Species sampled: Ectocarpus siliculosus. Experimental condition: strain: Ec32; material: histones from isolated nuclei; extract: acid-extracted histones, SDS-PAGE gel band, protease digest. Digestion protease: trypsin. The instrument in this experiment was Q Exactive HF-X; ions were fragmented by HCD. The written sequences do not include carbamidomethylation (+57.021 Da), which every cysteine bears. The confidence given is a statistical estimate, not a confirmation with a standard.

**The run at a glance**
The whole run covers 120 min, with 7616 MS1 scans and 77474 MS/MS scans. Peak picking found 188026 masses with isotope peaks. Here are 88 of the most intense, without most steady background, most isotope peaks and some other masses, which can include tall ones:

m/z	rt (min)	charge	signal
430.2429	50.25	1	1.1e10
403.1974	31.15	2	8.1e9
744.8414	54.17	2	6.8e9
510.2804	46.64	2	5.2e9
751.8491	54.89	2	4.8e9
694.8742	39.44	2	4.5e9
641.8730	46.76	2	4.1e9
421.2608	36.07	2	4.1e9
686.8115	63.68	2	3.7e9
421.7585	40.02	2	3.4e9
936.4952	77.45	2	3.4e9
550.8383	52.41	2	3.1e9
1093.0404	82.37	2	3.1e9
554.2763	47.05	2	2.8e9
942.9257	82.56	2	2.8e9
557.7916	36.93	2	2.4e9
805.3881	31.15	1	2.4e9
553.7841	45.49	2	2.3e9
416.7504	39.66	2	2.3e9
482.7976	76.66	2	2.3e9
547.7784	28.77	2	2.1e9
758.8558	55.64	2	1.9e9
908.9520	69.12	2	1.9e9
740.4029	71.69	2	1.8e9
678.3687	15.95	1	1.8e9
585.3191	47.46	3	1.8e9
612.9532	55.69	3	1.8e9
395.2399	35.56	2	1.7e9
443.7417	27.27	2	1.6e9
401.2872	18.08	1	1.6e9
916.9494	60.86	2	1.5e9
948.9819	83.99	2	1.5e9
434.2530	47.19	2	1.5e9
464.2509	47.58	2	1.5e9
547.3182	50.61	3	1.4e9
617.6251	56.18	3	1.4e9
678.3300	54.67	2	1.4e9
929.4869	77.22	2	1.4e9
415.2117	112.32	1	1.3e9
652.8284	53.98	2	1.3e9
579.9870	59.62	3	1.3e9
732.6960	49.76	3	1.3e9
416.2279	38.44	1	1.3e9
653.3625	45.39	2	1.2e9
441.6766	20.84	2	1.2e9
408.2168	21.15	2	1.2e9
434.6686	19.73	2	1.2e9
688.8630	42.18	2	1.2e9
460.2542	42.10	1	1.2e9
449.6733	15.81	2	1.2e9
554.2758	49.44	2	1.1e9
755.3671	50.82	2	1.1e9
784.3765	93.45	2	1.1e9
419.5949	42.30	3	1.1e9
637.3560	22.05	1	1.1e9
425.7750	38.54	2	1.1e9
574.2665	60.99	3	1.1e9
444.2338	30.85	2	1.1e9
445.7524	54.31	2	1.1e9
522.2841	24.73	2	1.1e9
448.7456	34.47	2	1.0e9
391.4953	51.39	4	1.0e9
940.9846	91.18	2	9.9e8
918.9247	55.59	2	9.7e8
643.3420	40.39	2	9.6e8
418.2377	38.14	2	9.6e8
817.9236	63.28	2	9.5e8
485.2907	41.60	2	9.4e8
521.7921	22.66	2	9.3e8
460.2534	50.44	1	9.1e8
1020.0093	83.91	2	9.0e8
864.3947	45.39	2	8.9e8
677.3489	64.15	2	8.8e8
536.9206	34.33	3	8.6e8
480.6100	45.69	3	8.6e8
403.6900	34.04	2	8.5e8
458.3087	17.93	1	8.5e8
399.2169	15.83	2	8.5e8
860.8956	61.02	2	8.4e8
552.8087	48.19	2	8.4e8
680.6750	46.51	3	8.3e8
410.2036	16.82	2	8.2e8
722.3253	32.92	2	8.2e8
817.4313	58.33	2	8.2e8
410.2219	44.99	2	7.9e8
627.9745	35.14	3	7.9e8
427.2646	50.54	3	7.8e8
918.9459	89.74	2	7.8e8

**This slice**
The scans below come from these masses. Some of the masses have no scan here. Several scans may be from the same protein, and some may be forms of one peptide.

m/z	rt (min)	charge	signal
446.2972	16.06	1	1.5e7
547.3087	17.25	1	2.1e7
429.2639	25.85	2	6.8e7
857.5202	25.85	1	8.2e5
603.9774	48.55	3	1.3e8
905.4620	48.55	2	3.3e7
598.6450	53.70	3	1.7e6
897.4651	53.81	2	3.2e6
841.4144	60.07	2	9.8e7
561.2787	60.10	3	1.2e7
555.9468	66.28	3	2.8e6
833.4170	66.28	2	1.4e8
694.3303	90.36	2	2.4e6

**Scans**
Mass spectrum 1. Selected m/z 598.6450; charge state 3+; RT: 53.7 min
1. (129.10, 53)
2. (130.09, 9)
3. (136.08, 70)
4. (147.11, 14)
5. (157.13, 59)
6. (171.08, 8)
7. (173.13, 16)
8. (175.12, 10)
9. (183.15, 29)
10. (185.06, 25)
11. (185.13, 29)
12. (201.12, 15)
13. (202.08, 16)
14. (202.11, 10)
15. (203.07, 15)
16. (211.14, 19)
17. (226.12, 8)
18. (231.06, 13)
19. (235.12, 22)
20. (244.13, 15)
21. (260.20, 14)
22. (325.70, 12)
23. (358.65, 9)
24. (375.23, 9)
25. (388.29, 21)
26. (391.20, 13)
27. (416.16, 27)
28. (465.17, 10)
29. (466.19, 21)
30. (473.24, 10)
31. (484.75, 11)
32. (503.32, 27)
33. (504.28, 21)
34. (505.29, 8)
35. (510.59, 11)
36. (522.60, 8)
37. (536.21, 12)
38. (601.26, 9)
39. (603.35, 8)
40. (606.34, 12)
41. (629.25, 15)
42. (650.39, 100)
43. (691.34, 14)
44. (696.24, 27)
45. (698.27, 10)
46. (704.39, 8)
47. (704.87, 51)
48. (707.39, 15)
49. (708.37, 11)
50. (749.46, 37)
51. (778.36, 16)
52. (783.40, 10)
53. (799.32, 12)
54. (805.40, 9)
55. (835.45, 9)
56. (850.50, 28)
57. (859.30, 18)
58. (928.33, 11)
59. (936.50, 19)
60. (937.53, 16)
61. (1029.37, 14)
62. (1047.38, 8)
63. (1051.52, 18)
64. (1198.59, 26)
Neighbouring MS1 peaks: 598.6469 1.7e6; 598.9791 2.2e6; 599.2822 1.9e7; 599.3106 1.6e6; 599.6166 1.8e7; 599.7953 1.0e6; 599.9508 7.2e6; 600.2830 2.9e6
First choice: ALSNPLFDTQTTAMRK, 99%
From: Superoxide dismutase (Esi_0056_0049, D8LPY1)
Peak labels: 147.11 (y(1)); 505.29 (y(4)); 606.34 (y(5)); 707.39 (y(6)); 835.45 (y(7)); 936.50 (y(8)); 1051.52 (y(9)); 1198.59 (y(10)); 704.87 (y(12)^2); 805.40 (y(14)^2); 185.13 (b(2)); 129.10 (y(1)-18); 130.09 (y(1)-17); 157.13 (a(2)); 473.24 (internal PLFD)

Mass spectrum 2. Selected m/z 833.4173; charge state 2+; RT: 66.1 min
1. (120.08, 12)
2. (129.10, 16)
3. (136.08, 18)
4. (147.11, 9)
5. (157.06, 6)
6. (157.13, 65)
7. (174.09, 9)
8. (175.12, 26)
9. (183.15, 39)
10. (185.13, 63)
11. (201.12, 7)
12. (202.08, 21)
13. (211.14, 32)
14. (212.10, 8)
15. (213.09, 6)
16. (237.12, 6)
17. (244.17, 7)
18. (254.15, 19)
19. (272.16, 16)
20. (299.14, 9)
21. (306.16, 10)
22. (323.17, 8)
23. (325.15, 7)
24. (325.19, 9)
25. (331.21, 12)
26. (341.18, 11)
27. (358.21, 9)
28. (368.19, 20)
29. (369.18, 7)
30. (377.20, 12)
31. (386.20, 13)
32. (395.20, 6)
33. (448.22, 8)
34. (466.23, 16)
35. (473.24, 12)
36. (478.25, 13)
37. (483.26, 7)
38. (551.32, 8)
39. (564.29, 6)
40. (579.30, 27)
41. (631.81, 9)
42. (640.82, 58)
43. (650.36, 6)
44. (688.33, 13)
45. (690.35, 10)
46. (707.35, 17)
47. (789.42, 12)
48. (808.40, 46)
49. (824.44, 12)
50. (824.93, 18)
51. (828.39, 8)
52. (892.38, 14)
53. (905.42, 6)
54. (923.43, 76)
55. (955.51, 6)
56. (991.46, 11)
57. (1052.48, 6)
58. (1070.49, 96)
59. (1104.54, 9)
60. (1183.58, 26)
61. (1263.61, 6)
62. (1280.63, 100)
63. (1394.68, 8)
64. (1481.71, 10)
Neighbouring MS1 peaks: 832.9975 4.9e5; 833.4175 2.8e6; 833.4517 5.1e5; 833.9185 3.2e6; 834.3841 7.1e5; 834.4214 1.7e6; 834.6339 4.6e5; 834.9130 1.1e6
Against scan 1, this peptide measures about 128.09 Da lighter. The peaks in common include scan 1's b(2). Moved by the same mass: that scan's y(4) to 377.20 (y(3) here), y(5) to 478.25 (y(4) here), y(6) to 579.30 (y(5) here), y(7) to 707.35 (y(6) here), y(8) to 808.40 (y(7) here).
First choice: ALSNPLFDTQTTAMR, 99%
From: Superoxide dismutase (Esi_0056_0049, D8LPY1)
Peak labels: 175.12 (y(1)); 306.16 (y(2)); 377.20 (y(3)); 478.25 (y(4)); 579.30 (y(5)); 707.35 (y(6)); 808.40 (y(7)); 923.43 (y(8)); 1070.49 (y(9)); 1183.58 (y(10)); 1280.63 (y(11)); 640.82 (y(11)^2); 1394.68 (y(12)); 1481.71 (y(13)); 185.13 (b(2)); 272.16 (b(3)); 386.20 (b(4)); 483.26 (b(5)); 905.42 (y(8)-18); 1052.48 (y(9)-18); 1263.61 (y(11)-17); 631.81 (y(11)-18^2); 254.15 (b(3)-18); 368.19 (b(4)-18); 369.18 (b(4)-17); 466.23 (b(5)-17); 157.13 (a(2)); 244.17 (a(3)); 174.09 (internal SN-28); 183.15 (internal PL-28); 201.12 (internal LS); 202.08 (internal SN); 211.14 (internal PL); 212.10 (internal NP); 299.14 (internal SNP); 325.19 (internal NPL); 358.21 (internal PLF); 473.24 (internal PLFD); 120.08 (F immonium)
Likely also present: LGMYVLVGM[Oxidation]PDGQSGK (2+, m/z 834.41): 147.11 (y(1)); 564.29 (b(5)); 688.33 (y(7)); 892.38 (y(9)); 991.46 (y(10)); 1104.54 (y(11))

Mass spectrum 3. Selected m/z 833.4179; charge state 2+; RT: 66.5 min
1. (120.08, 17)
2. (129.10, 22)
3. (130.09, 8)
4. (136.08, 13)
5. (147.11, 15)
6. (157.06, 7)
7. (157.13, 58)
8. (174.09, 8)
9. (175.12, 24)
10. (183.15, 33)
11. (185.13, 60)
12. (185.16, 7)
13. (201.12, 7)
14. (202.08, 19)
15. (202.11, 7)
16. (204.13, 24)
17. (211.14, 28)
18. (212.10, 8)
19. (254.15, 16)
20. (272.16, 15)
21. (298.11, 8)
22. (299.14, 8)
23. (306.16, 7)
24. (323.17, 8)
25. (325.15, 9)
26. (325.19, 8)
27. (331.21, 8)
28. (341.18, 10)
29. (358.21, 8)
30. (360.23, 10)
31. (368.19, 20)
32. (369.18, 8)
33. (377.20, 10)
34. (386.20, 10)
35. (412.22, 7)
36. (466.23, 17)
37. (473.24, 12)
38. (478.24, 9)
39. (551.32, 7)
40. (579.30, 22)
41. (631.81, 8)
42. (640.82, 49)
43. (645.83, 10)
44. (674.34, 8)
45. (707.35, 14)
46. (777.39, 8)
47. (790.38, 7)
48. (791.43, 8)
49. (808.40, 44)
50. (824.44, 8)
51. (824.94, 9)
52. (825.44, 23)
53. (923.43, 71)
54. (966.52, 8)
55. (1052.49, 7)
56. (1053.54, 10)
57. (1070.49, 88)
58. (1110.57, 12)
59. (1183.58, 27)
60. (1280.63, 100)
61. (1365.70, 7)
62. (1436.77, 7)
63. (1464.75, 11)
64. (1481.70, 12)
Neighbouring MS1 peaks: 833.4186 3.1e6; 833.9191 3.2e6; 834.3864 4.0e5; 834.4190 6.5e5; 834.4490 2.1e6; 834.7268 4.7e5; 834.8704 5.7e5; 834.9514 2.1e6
Same precursor as scan 2 and at about the same time. The peaks in common include that scan's y(6), y(7), y(8), y(9), y(10), y(11), y(11)^2 and y(13).
First choice: ALSNPLFDTQTTAMR, 99%
From: Superoxide dismutase (Esi_0056_0049, D8LPY1)
Peak labels: 175.12 (y(1)); 306.16 (y(2)); 377.20 (y(3)); 478.24 (y(4)); 579.30 (y(5)); 707.35 (y(6)); 808.40 (y(7)); 923.43 (y(8)); 1070.49 (y(9)); 1183.58 (y(10)); 1280.63 (y(11)); 640.82 (y(11)^2); 1481.70 (y(13)); 185.13 (b(2)); 272.16 (b(3)); 386.20 (b(4)); 1052.49 (y(9)-18); 631.81 (y(11)-18^2); 254.15 (b(3)-18); 368.19 (b(4)-18); 369.18 (b(4)-17); 466.23 (b(5)-17); 157.13 (a(2)); 174.09 (internal SN-28); 183.15 (internal PL-28); 201.12 (internal LS); 202.08 (internal SN); 211.14 (internal PL); 212.10 (internal NP); 299.14 (internal SNP); 325.19 (internal NPL); 358.21 (internal PLF); 412.22 (internal LSNP); 473.24 (internal PLFD); 120.08 (F immonium)

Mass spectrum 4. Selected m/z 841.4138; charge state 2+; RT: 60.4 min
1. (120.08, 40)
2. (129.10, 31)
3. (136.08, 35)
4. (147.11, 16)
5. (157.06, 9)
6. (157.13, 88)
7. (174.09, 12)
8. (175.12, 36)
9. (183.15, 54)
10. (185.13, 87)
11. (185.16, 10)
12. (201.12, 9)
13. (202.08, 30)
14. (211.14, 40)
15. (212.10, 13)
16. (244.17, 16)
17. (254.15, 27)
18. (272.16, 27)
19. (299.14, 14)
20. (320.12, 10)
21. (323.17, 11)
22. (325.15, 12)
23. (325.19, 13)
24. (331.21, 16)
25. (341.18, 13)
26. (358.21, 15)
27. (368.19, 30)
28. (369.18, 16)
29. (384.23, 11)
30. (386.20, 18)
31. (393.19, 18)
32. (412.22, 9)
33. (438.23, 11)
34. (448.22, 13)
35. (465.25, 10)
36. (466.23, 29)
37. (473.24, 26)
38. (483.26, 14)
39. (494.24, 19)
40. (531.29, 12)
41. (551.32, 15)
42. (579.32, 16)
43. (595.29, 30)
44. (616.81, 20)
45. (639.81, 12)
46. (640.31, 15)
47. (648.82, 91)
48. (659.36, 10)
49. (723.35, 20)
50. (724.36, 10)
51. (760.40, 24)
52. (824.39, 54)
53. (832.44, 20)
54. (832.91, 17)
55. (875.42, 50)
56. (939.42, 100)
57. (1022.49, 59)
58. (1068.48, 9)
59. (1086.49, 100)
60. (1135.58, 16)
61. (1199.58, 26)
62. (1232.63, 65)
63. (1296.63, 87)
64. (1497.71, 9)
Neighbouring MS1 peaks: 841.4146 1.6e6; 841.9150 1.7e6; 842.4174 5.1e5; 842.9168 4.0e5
Against scan 3, the neutral mass is about 15.99 Da heavier. Shared peaks include that scan's b(2), b(3), b(4) and y(1). Moved by the same mass: scan 3's y(3) to 393.19, y(4) to 494.24, y(5) to 595.29, y(6) to 723.35, y(7) to 824.39.
First choice: ALSNPLFDTQTTAM[Oxidation]R, 99%
From: Superoxide dismutase (Esi_0056_0049, D8LPY1)
Peak labels: 175.12 (y(1)); 393.19 (y(3)); 494.24 (y(4)); 595.29 (y(5)); 723.35 (y(6)); 824.39 (y(7)); 939.42 (y(8)); 1086.49 (y(9)); 1199.58 (y(10)); 1296.63 (y(11)); 648.82 (y(11)^2); 1497.71 (y(13)); 185.13 (b(2)); 272.16 (b(3)); 386.20 (b(4)); 483.26 (b(5)); 531.29 (y(5)-64); 760.40 (y(7)-64); 875.42 (y(8)-64); 1022.49 (y(9)-64); 1068.48 (y(9)-18); 1135.58 (y(10)-64); 1232.63 (y(11)-64); 616.81 (y(11)-64^2); 639.81 (y(11)-18^2); 254.15 (b(3)-18); 368.19 (b(4)-18); 369.18 (b(4)-17); 465.25 (b(5)-18); 466.23 (b(5)-17); 579.32 (b(6)-17); 157.13 (a(2)); 244.17 (a(3)); 174.09 (internal SN-28); 183.15 (internal PL-28); 201.12 (internal LS); 202.08 (internal SN); 211.14 (internal PL); 212.10 (internal NP); 299.14 (internal SNP); 325.19 (internal NPL); 358.21 (internal PLF); 412.22 (internal LSNP); 473.24 (internal PLFD); 120.08 (F immonium); 640.31 (y(11)-18^2 isotope)

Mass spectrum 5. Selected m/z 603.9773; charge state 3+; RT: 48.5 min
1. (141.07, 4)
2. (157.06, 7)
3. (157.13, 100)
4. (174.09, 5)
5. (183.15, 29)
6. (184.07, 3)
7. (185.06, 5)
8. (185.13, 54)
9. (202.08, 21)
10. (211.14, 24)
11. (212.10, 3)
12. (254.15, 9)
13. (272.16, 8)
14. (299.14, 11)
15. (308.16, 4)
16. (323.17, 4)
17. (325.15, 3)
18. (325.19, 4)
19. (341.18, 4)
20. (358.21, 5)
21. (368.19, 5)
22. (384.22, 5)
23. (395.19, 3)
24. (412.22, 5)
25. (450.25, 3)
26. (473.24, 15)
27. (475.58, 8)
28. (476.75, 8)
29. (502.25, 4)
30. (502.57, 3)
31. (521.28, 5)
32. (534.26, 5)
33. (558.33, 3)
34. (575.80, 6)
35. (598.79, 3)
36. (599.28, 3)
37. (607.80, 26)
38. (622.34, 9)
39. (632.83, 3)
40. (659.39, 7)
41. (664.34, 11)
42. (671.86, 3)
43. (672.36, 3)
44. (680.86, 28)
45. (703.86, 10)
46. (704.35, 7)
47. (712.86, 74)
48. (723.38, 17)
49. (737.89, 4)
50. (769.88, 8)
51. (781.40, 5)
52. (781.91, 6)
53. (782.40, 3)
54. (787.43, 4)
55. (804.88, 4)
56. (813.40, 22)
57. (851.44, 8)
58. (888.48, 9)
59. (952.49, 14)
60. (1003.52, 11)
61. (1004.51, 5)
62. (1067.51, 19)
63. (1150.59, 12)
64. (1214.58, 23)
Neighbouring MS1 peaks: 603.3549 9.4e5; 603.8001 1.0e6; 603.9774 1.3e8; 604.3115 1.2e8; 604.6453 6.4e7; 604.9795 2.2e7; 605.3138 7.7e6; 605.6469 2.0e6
Relative to scan 1, this peptide measures about 16.00 Da heavier. The peaks in common include scan 1's b(2). Moved by the same mass: that scan's y(4) to 521.28, y(5) to 622.34, y(6) to 723.38, y(7) to 851.44, y(8) to 952.49.
First choice: ALSNPLFDTQTTAM[Oxidation]RK, 99%
From: Superoxide dismutase (Esi_0056_0049, D8LPY1)
Peak labels: 450.25 (y(3)); 521.28 (y(4)); 622.34 (y(5)); 723.38 (y(6)); 851.44 (y(7)); 952.49 (y(8)); 476.75 (y(8)^2); 1067.51 (y(9)); 534.26 (y(9)^2); 1214.58 (y(10)); 607.80 (y(10)^2); 664.34 (y(11)^2); 712.86 (y(12)^2); 769.88 (y(13)^2); 813.40 (y(14)^2); 185.13 (b(2)); 272.16 (b(3)); 558.33 (y(5)-64); 659.39 (y(6)-64); 888.48 (y(8)-64); 1003.52 (y(9)-64); 1150.59 (y(10)-64); 575.80 (y(10)-64^2); 598.79 (y(10)-18^2); 599.28 (y(10)-17^2); 680.86 (y(12)-64^2); 703.86 (y(12)-18^2); 704.35 (y(12)-17^2); 737.89 (y(13)-64^2); 781.40 (y(14)-64^2); 804.88 (y(14)-17^2); 254.15 (b(3)-18); 368.19 (b(4)-18); 157.13 (a(2)); 174.09 (internal SN-28); 183.15 (internal PL-28); 184.07 (internal SN-18); 202.08 (internal SN); 211.14 (internal PL); 212.10 (internal NP); 299.14 (internal SNP); 325.19 (internal NPL); 358.21 (internal PLF); 412.22 (internal LSNP); 473.24 (internal PLFD); 781.91 (y(14)-64^2 isotope)

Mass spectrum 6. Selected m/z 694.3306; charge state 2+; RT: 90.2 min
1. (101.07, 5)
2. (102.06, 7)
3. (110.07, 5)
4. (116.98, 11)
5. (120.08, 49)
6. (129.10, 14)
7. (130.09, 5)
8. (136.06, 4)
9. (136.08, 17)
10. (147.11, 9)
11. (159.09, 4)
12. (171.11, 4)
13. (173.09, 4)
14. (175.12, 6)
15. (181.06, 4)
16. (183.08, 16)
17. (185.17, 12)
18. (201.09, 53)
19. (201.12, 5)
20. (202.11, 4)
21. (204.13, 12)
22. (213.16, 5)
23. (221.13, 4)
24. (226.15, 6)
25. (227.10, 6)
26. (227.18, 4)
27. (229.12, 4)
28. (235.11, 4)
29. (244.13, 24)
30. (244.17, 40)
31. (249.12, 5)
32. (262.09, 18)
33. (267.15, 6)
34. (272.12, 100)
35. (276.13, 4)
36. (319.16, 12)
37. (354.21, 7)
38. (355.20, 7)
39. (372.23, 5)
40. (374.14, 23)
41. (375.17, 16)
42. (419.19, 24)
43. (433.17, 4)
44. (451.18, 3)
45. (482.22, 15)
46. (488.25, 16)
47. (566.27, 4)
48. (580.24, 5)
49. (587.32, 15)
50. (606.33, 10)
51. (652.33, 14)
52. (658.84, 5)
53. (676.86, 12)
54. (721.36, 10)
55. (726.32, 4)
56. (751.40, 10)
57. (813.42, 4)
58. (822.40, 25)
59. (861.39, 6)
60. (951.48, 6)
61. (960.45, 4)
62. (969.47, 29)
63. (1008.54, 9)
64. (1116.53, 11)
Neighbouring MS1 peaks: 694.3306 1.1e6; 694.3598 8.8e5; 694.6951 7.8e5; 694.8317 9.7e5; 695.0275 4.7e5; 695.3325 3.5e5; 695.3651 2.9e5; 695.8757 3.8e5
First choice: [Formyl]-TAAFFTDSFQPK, 90%
From: Superoxide dismutase (Esi_0056_0049, D8LPY1)
Peak labels: 147.11 (y(1)); 244.17 (y(2)); 372.23 (y(3)); 606.33 (y(5)); 721.36 (y(6)); 822.40 (y(7)); 969.47 (y(8)); 1116.53 (y(9)); 201.09 (b(2)); 272.12 (b(3)); 419.19 (b(4)); 129.10 (y(1)-18); 130.09 (y(1)-17); 226.15 (y(2)-18); 354.21 (y(3)-18); 355.20 (y(3)-17); 183.08 (b(2)-18); 102.06 (a(1)); 173.09 (a(2)); 244.13 (a(3)); 221.13 (internal FT-28); 235.11 (internal SF); 249.12 (internal FT); 276.13 (internal FQ); 451.18 (internal FTDS); 101.07 (Q immonium); 120.08 (F immonium)

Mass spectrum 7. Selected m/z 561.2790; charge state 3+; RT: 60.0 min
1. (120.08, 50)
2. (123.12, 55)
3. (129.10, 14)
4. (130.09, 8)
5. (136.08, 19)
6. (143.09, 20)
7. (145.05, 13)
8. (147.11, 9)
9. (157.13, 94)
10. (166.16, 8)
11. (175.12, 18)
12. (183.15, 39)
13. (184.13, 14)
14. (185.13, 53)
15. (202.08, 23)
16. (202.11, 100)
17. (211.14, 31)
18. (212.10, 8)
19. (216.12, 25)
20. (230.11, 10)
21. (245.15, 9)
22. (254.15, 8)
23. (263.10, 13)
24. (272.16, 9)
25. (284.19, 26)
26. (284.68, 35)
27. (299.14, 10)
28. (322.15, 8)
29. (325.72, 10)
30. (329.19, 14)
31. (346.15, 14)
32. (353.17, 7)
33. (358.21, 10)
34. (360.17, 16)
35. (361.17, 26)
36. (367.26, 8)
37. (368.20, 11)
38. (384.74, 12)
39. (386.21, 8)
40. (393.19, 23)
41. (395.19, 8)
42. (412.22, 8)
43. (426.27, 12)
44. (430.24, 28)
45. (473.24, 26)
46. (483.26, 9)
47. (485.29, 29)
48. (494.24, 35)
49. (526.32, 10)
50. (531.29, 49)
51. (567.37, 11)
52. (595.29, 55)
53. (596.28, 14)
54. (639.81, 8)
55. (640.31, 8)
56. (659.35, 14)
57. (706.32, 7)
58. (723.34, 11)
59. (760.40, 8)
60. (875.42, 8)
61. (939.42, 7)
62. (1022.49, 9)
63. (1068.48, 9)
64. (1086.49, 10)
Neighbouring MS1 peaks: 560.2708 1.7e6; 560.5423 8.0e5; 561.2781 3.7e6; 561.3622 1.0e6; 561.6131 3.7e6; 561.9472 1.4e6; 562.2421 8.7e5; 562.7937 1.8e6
Same neutral mass as scan 4, at another charge and at about the same time. Recurring here: that scan's b(5), y(1), y(3), y(4), y(5), y(6), y(8) and y(9).
First choice: ALSNPLFDTQTTAM[Oxidation]R, 99%
From: Superoxide dismutase (Esi_0056_0049, D8LPY1)
Peak labels: 175.12 (y(1)); 322.15 (y(2)); 393.19 (y(3)); 494.24 (y(4)); 595.29 (y(5)); 723.34 (y(6)); 939.42 (y(8)); 1086.49 (y(9)); 185.13 (b(2)); 272.16 (b(3)); 386.21 (b(4)); 483.26 (b(5)); 329.19 (y(3)-64); 430.24 (y(4)-64); 531.29 (y(5)-64); 659.35 (y(6)-64); 706.32 (y(6)-17); 353.17 (y(6)-18^2); 760.40 (y(7)-64); 875.42 (y(8)-64); 1022.49 (y(9)-64); 1068.48 (y(9)-18); 639.81 (y(11)-18^2); 640.31 (y(11)-17^2); 254.15 (b(3)-18); 368.20 (b(4)-18); 157.13 (a(2)); 299.14 (internal SNP); 358.21 (internal PLF); 412.22 (internal LSNP); 473.24 (internal PLFD); 120.08 (F immonium)

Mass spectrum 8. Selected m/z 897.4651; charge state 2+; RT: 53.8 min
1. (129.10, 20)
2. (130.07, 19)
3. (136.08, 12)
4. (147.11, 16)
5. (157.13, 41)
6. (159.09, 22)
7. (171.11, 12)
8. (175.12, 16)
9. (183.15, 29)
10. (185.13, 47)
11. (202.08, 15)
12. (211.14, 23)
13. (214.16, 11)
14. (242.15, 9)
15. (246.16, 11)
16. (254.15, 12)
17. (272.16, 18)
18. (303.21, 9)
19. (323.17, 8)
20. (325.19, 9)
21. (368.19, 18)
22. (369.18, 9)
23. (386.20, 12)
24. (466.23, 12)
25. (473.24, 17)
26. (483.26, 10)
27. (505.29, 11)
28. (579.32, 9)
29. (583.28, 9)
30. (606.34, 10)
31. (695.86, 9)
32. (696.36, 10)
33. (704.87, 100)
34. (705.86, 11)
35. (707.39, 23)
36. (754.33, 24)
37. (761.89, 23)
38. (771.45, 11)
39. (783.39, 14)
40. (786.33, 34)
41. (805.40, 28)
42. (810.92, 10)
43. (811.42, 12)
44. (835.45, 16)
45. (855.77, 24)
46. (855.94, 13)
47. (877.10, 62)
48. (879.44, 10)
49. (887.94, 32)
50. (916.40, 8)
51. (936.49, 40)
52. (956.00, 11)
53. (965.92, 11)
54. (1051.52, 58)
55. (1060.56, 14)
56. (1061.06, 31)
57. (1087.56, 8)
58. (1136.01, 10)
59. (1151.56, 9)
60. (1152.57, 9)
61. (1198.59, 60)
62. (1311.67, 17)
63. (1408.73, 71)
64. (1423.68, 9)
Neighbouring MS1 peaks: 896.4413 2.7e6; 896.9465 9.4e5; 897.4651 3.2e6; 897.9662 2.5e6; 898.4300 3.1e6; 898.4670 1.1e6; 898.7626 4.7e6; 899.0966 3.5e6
The same neutral mass as scan 1, in a different charge state and at about the same time. Recurring here: scan 1's y(5), y(6), y(7), y(8), y(9), y(10), y(12)^2 and y(14)^2.
First choice: ALSNPLFDTQTTAMRK, 99%
From: Superoxide dismutase (Esi_0056_0049, D8LPY1)
Peak labels: 147.11 (y(1)); 303.21 (y(2)); 505.29 (y(4)); 606.34 (y(5)); 707.39 (y(6)); 835.45 (y(7)); 936.49 (y(8)); 1051.52 (y(9)); 1198.59 (y(10)); 1311.67 (y(11)); 1408.73 (y(12)); 704.87 (y(12)^2); 761.89 (y(13)^2); 805.40 (y(14)^2); 185.13 (b(2)); 272.16 (b(3)); 386.20 (b(4)); 483.26 (b(5)); 129.10 (y(1)-18); 695.86 (y(12)-18^2); 696.36 (y(12)-17^2); 254.15 (b(3)-18); 368.19 (b(4)-18); 466.23 (b(5)-17); 579.32 (b(6)-17); 157.13 (a(2)); 183.15 (internal PL-28); 202.08 (internal SN); 211.14 (internal PL); 325.19 (internal NPL); 473.24 (internal PLFD)

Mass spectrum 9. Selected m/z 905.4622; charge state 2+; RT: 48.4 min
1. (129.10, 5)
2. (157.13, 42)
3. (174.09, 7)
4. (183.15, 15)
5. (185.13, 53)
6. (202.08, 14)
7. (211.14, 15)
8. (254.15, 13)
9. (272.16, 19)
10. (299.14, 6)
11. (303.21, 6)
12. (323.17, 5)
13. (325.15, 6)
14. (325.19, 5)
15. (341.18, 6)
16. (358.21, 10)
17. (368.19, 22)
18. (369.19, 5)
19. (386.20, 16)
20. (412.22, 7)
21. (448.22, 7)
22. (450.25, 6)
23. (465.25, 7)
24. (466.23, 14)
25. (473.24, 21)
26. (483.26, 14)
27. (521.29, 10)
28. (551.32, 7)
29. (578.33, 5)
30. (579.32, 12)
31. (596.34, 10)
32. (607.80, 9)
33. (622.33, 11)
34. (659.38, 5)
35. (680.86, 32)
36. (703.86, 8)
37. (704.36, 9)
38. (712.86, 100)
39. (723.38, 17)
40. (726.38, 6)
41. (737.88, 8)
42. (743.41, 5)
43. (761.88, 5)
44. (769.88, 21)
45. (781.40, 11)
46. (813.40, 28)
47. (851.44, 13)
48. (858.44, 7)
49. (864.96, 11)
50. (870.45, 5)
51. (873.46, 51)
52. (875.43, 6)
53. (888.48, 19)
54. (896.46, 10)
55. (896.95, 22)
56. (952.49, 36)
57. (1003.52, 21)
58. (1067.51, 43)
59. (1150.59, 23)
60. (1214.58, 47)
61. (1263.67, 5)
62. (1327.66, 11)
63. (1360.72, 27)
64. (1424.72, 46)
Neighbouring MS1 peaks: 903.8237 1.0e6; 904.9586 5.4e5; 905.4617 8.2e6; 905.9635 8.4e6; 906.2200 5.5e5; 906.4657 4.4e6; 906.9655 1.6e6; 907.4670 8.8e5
The same neutral mass as scan 5, in a different charge state and at about the same time. The peaks in common include scan 5's y(7), y(8), y(9), y(10), y(10)^2, y(12)^2, y(13)^2 and y(14)^2.
First choice: ALSNPLFDTQTTAM[Oxidation]RK, 99%
From: Superoxide dismutase (Esi_0056_0049, D8LPY1)
Peak labels: 303.21 (y(2)); 450.25 (y(3)); 521.29 (y(4)); 622.33 (y(5)); 723.38 (y(6)); 851.44 (y(7)); 952.49 (y(8)); 1067.51 (y(9)); 1214.58 (y(10)); 607.80 (y(10)^2); 1327.66 (y(11)); 1424.72 (y(12)); 712.86 (y(12)^2); 769.88 (y(13)^2); 813.40 (y(14)^2); 185.13 (b(2)); 272.16 (b(3)); 386.20 (b(4)); 483.26 (b(5)); 596.34 (b(6)); 743.41 (b(7)); 858.44 (b(8)); 129.10 (y(1)-18); 659.38 (y(6)-64); 888.48 (y(8)-64); 1003.52 (y(9)-64); 1150.59 (y(10)-64); 1263.67 (y(11)-64); 1360.72 (y(12)-64); 680.86 (y(12)-64^2); 703.86 (y(12)-18^2); 704.36 (y(12)-17^2); 737.88 (y(13)-64^2); 781.40 (y(14)-64^2); 254.15 (b(3)-18); 368.19 (b(4)-18); 465.25 (b(5)-18); 466.23 (b(5)-17); 578.33 (b(6)-18); 579.32 (b(6)-17); 726.38 (b(7)-17); 157.13 (a(2)); 358.21 (a(4)); 873.46 (p-64^2); 896.46 (p-18^2); 896.95 (p-17^2); 174.09 (internal SN-28); 183.15 (internal PL-28); 202.08 (internal SN); 211.14 (internal PL); 299.14 (internal SNP); 325.19 (internal NPL); 412.22 (internal LSNP); 473.24 (internal PLFD)

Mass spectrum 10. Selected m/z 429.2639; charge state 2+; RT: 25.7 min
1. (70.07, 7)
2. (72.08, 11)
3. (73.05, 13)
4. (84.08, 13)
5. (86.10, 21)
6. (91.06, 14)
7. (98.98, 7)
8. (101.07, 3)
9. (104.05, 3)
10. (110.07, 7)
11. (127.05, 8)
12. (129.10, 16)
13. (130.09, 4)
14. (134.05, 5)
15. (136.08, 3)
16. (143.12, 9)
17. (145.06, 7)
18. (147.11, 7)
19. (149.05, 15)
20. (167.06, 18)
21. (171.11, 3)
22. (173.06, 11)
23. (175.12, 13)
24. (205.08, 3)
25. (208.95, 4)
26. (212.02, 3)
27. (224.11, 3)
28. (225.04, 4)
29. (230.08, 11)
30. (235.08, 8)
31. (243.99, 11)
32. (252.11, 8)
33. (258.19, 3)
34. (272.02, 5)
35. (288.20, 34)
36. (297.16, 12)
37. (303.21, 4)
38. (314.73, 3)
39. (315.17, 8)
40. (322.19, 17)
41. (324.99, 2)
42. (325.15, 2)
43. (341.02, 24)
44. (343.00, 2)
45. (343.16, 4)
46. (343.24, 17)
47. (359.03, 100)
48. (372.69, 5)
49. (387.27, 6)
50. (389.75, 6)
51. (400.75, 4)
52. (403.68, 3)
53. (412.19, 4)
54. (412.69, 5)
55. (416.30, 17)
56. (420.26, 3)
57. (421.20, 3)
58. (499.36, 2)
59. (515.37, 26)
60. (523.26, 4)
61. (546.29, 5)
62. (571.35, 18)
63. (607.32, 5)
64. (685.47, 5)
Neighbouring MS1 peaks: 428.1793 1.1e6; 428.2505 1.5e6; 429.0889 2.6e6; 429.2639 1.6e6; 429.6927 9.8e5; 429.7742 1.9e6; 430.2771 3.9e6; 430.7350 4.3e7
First choice: GDGLVLRK, 99%
From: Superoxide dismutase (Esi_0056_0049, D8LPY1)
Peak labels: 147.11 (y(1)); 303.21 (y(2)); 416.30 (y(3)); 515.37 (y(4)); 258.19 (y(4)^2); 314.73 (y(5)^2); 685.47 (y(6)); 343.24 (y(6)^2); 400.75 (y(7)^2); 173.06 (b(2)); 230.08 (b(3)); 343.16 (b(4)); 129.10 (y(1)-18); 130.09 (y(1)-17); 325.15 (b(4)-18); 145.06 (a(2)); 315.17 (a(4)); 420.26 (p-18^2); 72.08 (V immonium); 84.08 (K-17 immonium); 86.10 (L/I immonium)

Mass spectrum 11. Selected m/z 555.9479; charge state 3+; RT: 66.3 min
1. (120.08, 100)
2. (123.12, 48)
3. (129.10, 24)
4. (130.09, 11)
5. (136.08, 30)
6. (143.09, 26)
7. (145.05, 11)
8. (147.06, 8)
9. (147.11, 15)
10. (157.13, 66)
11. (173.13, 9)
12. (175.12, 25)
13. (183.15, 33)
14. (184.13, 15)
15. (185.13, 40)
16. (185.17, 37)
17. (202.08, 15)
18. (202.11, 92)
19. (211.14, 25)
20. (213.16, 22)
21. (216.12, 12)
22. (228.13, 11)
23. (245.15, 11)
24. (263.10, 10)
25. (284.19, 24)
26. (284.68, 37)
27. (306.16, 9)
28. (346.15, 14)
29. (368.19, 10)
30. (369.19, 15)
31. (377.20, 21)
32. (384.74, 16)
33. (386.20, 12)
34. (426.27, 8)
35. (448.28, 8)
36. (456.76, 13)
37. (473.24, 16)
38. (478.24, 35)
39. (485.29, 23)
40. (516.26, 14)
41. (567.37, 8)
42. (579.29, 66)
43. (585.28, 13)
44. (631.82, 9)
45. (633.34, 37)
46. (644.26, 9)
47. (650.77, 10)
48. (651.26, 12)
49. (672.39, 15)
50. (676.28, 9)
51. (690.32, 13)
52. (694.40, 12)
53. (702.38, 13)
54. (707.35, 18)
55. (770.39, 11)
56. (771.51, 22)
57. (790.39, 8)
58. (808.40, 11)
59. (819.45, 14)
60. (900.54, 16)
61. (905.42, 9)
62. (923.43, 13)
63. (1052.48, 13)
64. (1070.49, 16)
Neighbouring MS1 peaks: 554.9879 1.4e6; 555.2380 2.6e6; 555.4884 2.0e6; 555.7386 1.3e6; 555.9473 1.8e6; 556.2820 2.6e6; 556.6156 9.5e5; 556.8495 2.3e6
Same neutral mass as scan 3, at another charge and at about the same time. The peaks in common include that scan's y(2), y(3), y(4), y(5), y(6), y(7), y(8) and y(9).
First choice: ALSNPLFDTQTTAMR, 99%
From: Superoxide dismutase (Esi_0056_0049, D8LPY1)
Peak labels: 175.12 (y(1)); 306.16 (y(2)); 377.20 (y(3)); 478.24 (y(4)); 579.29 (y(5)); 707.35 (y(6)); 808.40 (y(7)); 923.43 (y(8)); 1070.49 (y(9)); 185.13 (b(2)); 386.20 (b(4)); 690.32 (y(6)-17); 790.39 (y(7)-18); 905.42 (y(8)-18); 1052.48 (y(9)-18); 631.82 (y(11)-18^2); 368.19 (b(4)-18); 157.13 (a(2)); 473.24 (internal PLFD); 120.08 (F immonium)

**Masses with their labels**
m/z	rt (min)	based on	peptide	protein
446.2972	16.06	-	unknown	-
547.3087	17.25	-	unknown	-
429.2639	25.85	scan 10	GDGLVLRK	Superoxide dismutase (D8LPY1)
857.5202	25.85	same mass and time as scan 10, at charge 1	GDGLVLRK	Superoxide dismutase (D8LPY1)
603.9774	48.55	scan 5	ALSNPLFDTQTTAM[Oxidation]RK	Superoxide dismutase (D8LPY1)
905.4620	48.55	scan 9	ALSNPLFDTQTTAM[Oxidation]RK	Superoxide dismutase (D8LPY1)
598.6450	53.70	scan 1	ALSNPLFDTQTTAMRK	Superoxide dismutase (D8LPY1)
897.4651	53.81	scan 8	ALSNPLFDTQTTAMRK	Superoxide dismutase (D8LPY1)
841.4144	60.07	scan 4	ALSNPLFDTQTTAM[Oxidation]R	Superoxide dismutase (D8LPY1)
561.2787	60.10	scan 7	ALSNPLFDTQTTAM[Oxidation]R	Superoxide dismutase (D8LPY1)
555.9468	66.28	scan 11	ALSNPLFDTQTTAMR	Superoxide dismutase (D8LPY1)
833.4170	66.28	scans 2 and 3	ALSNPLFDTQTTAMR	Superoxide dismutase (D8LPY1)
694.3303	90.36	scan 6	[Formyl]-TAAFFTDSFQPK	Superoxide dismutase (D8LPY1)

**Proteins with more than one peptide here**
- Scans 1, 2, 3, 4, 5, 6, 7, 8, 9, 10 and 11: 4 peptides of Superoxide dismutase (Esi_0056_0049, D8LPY1). These scans cover residues 129-140, 223-230 and 261-276 of its 313 residues.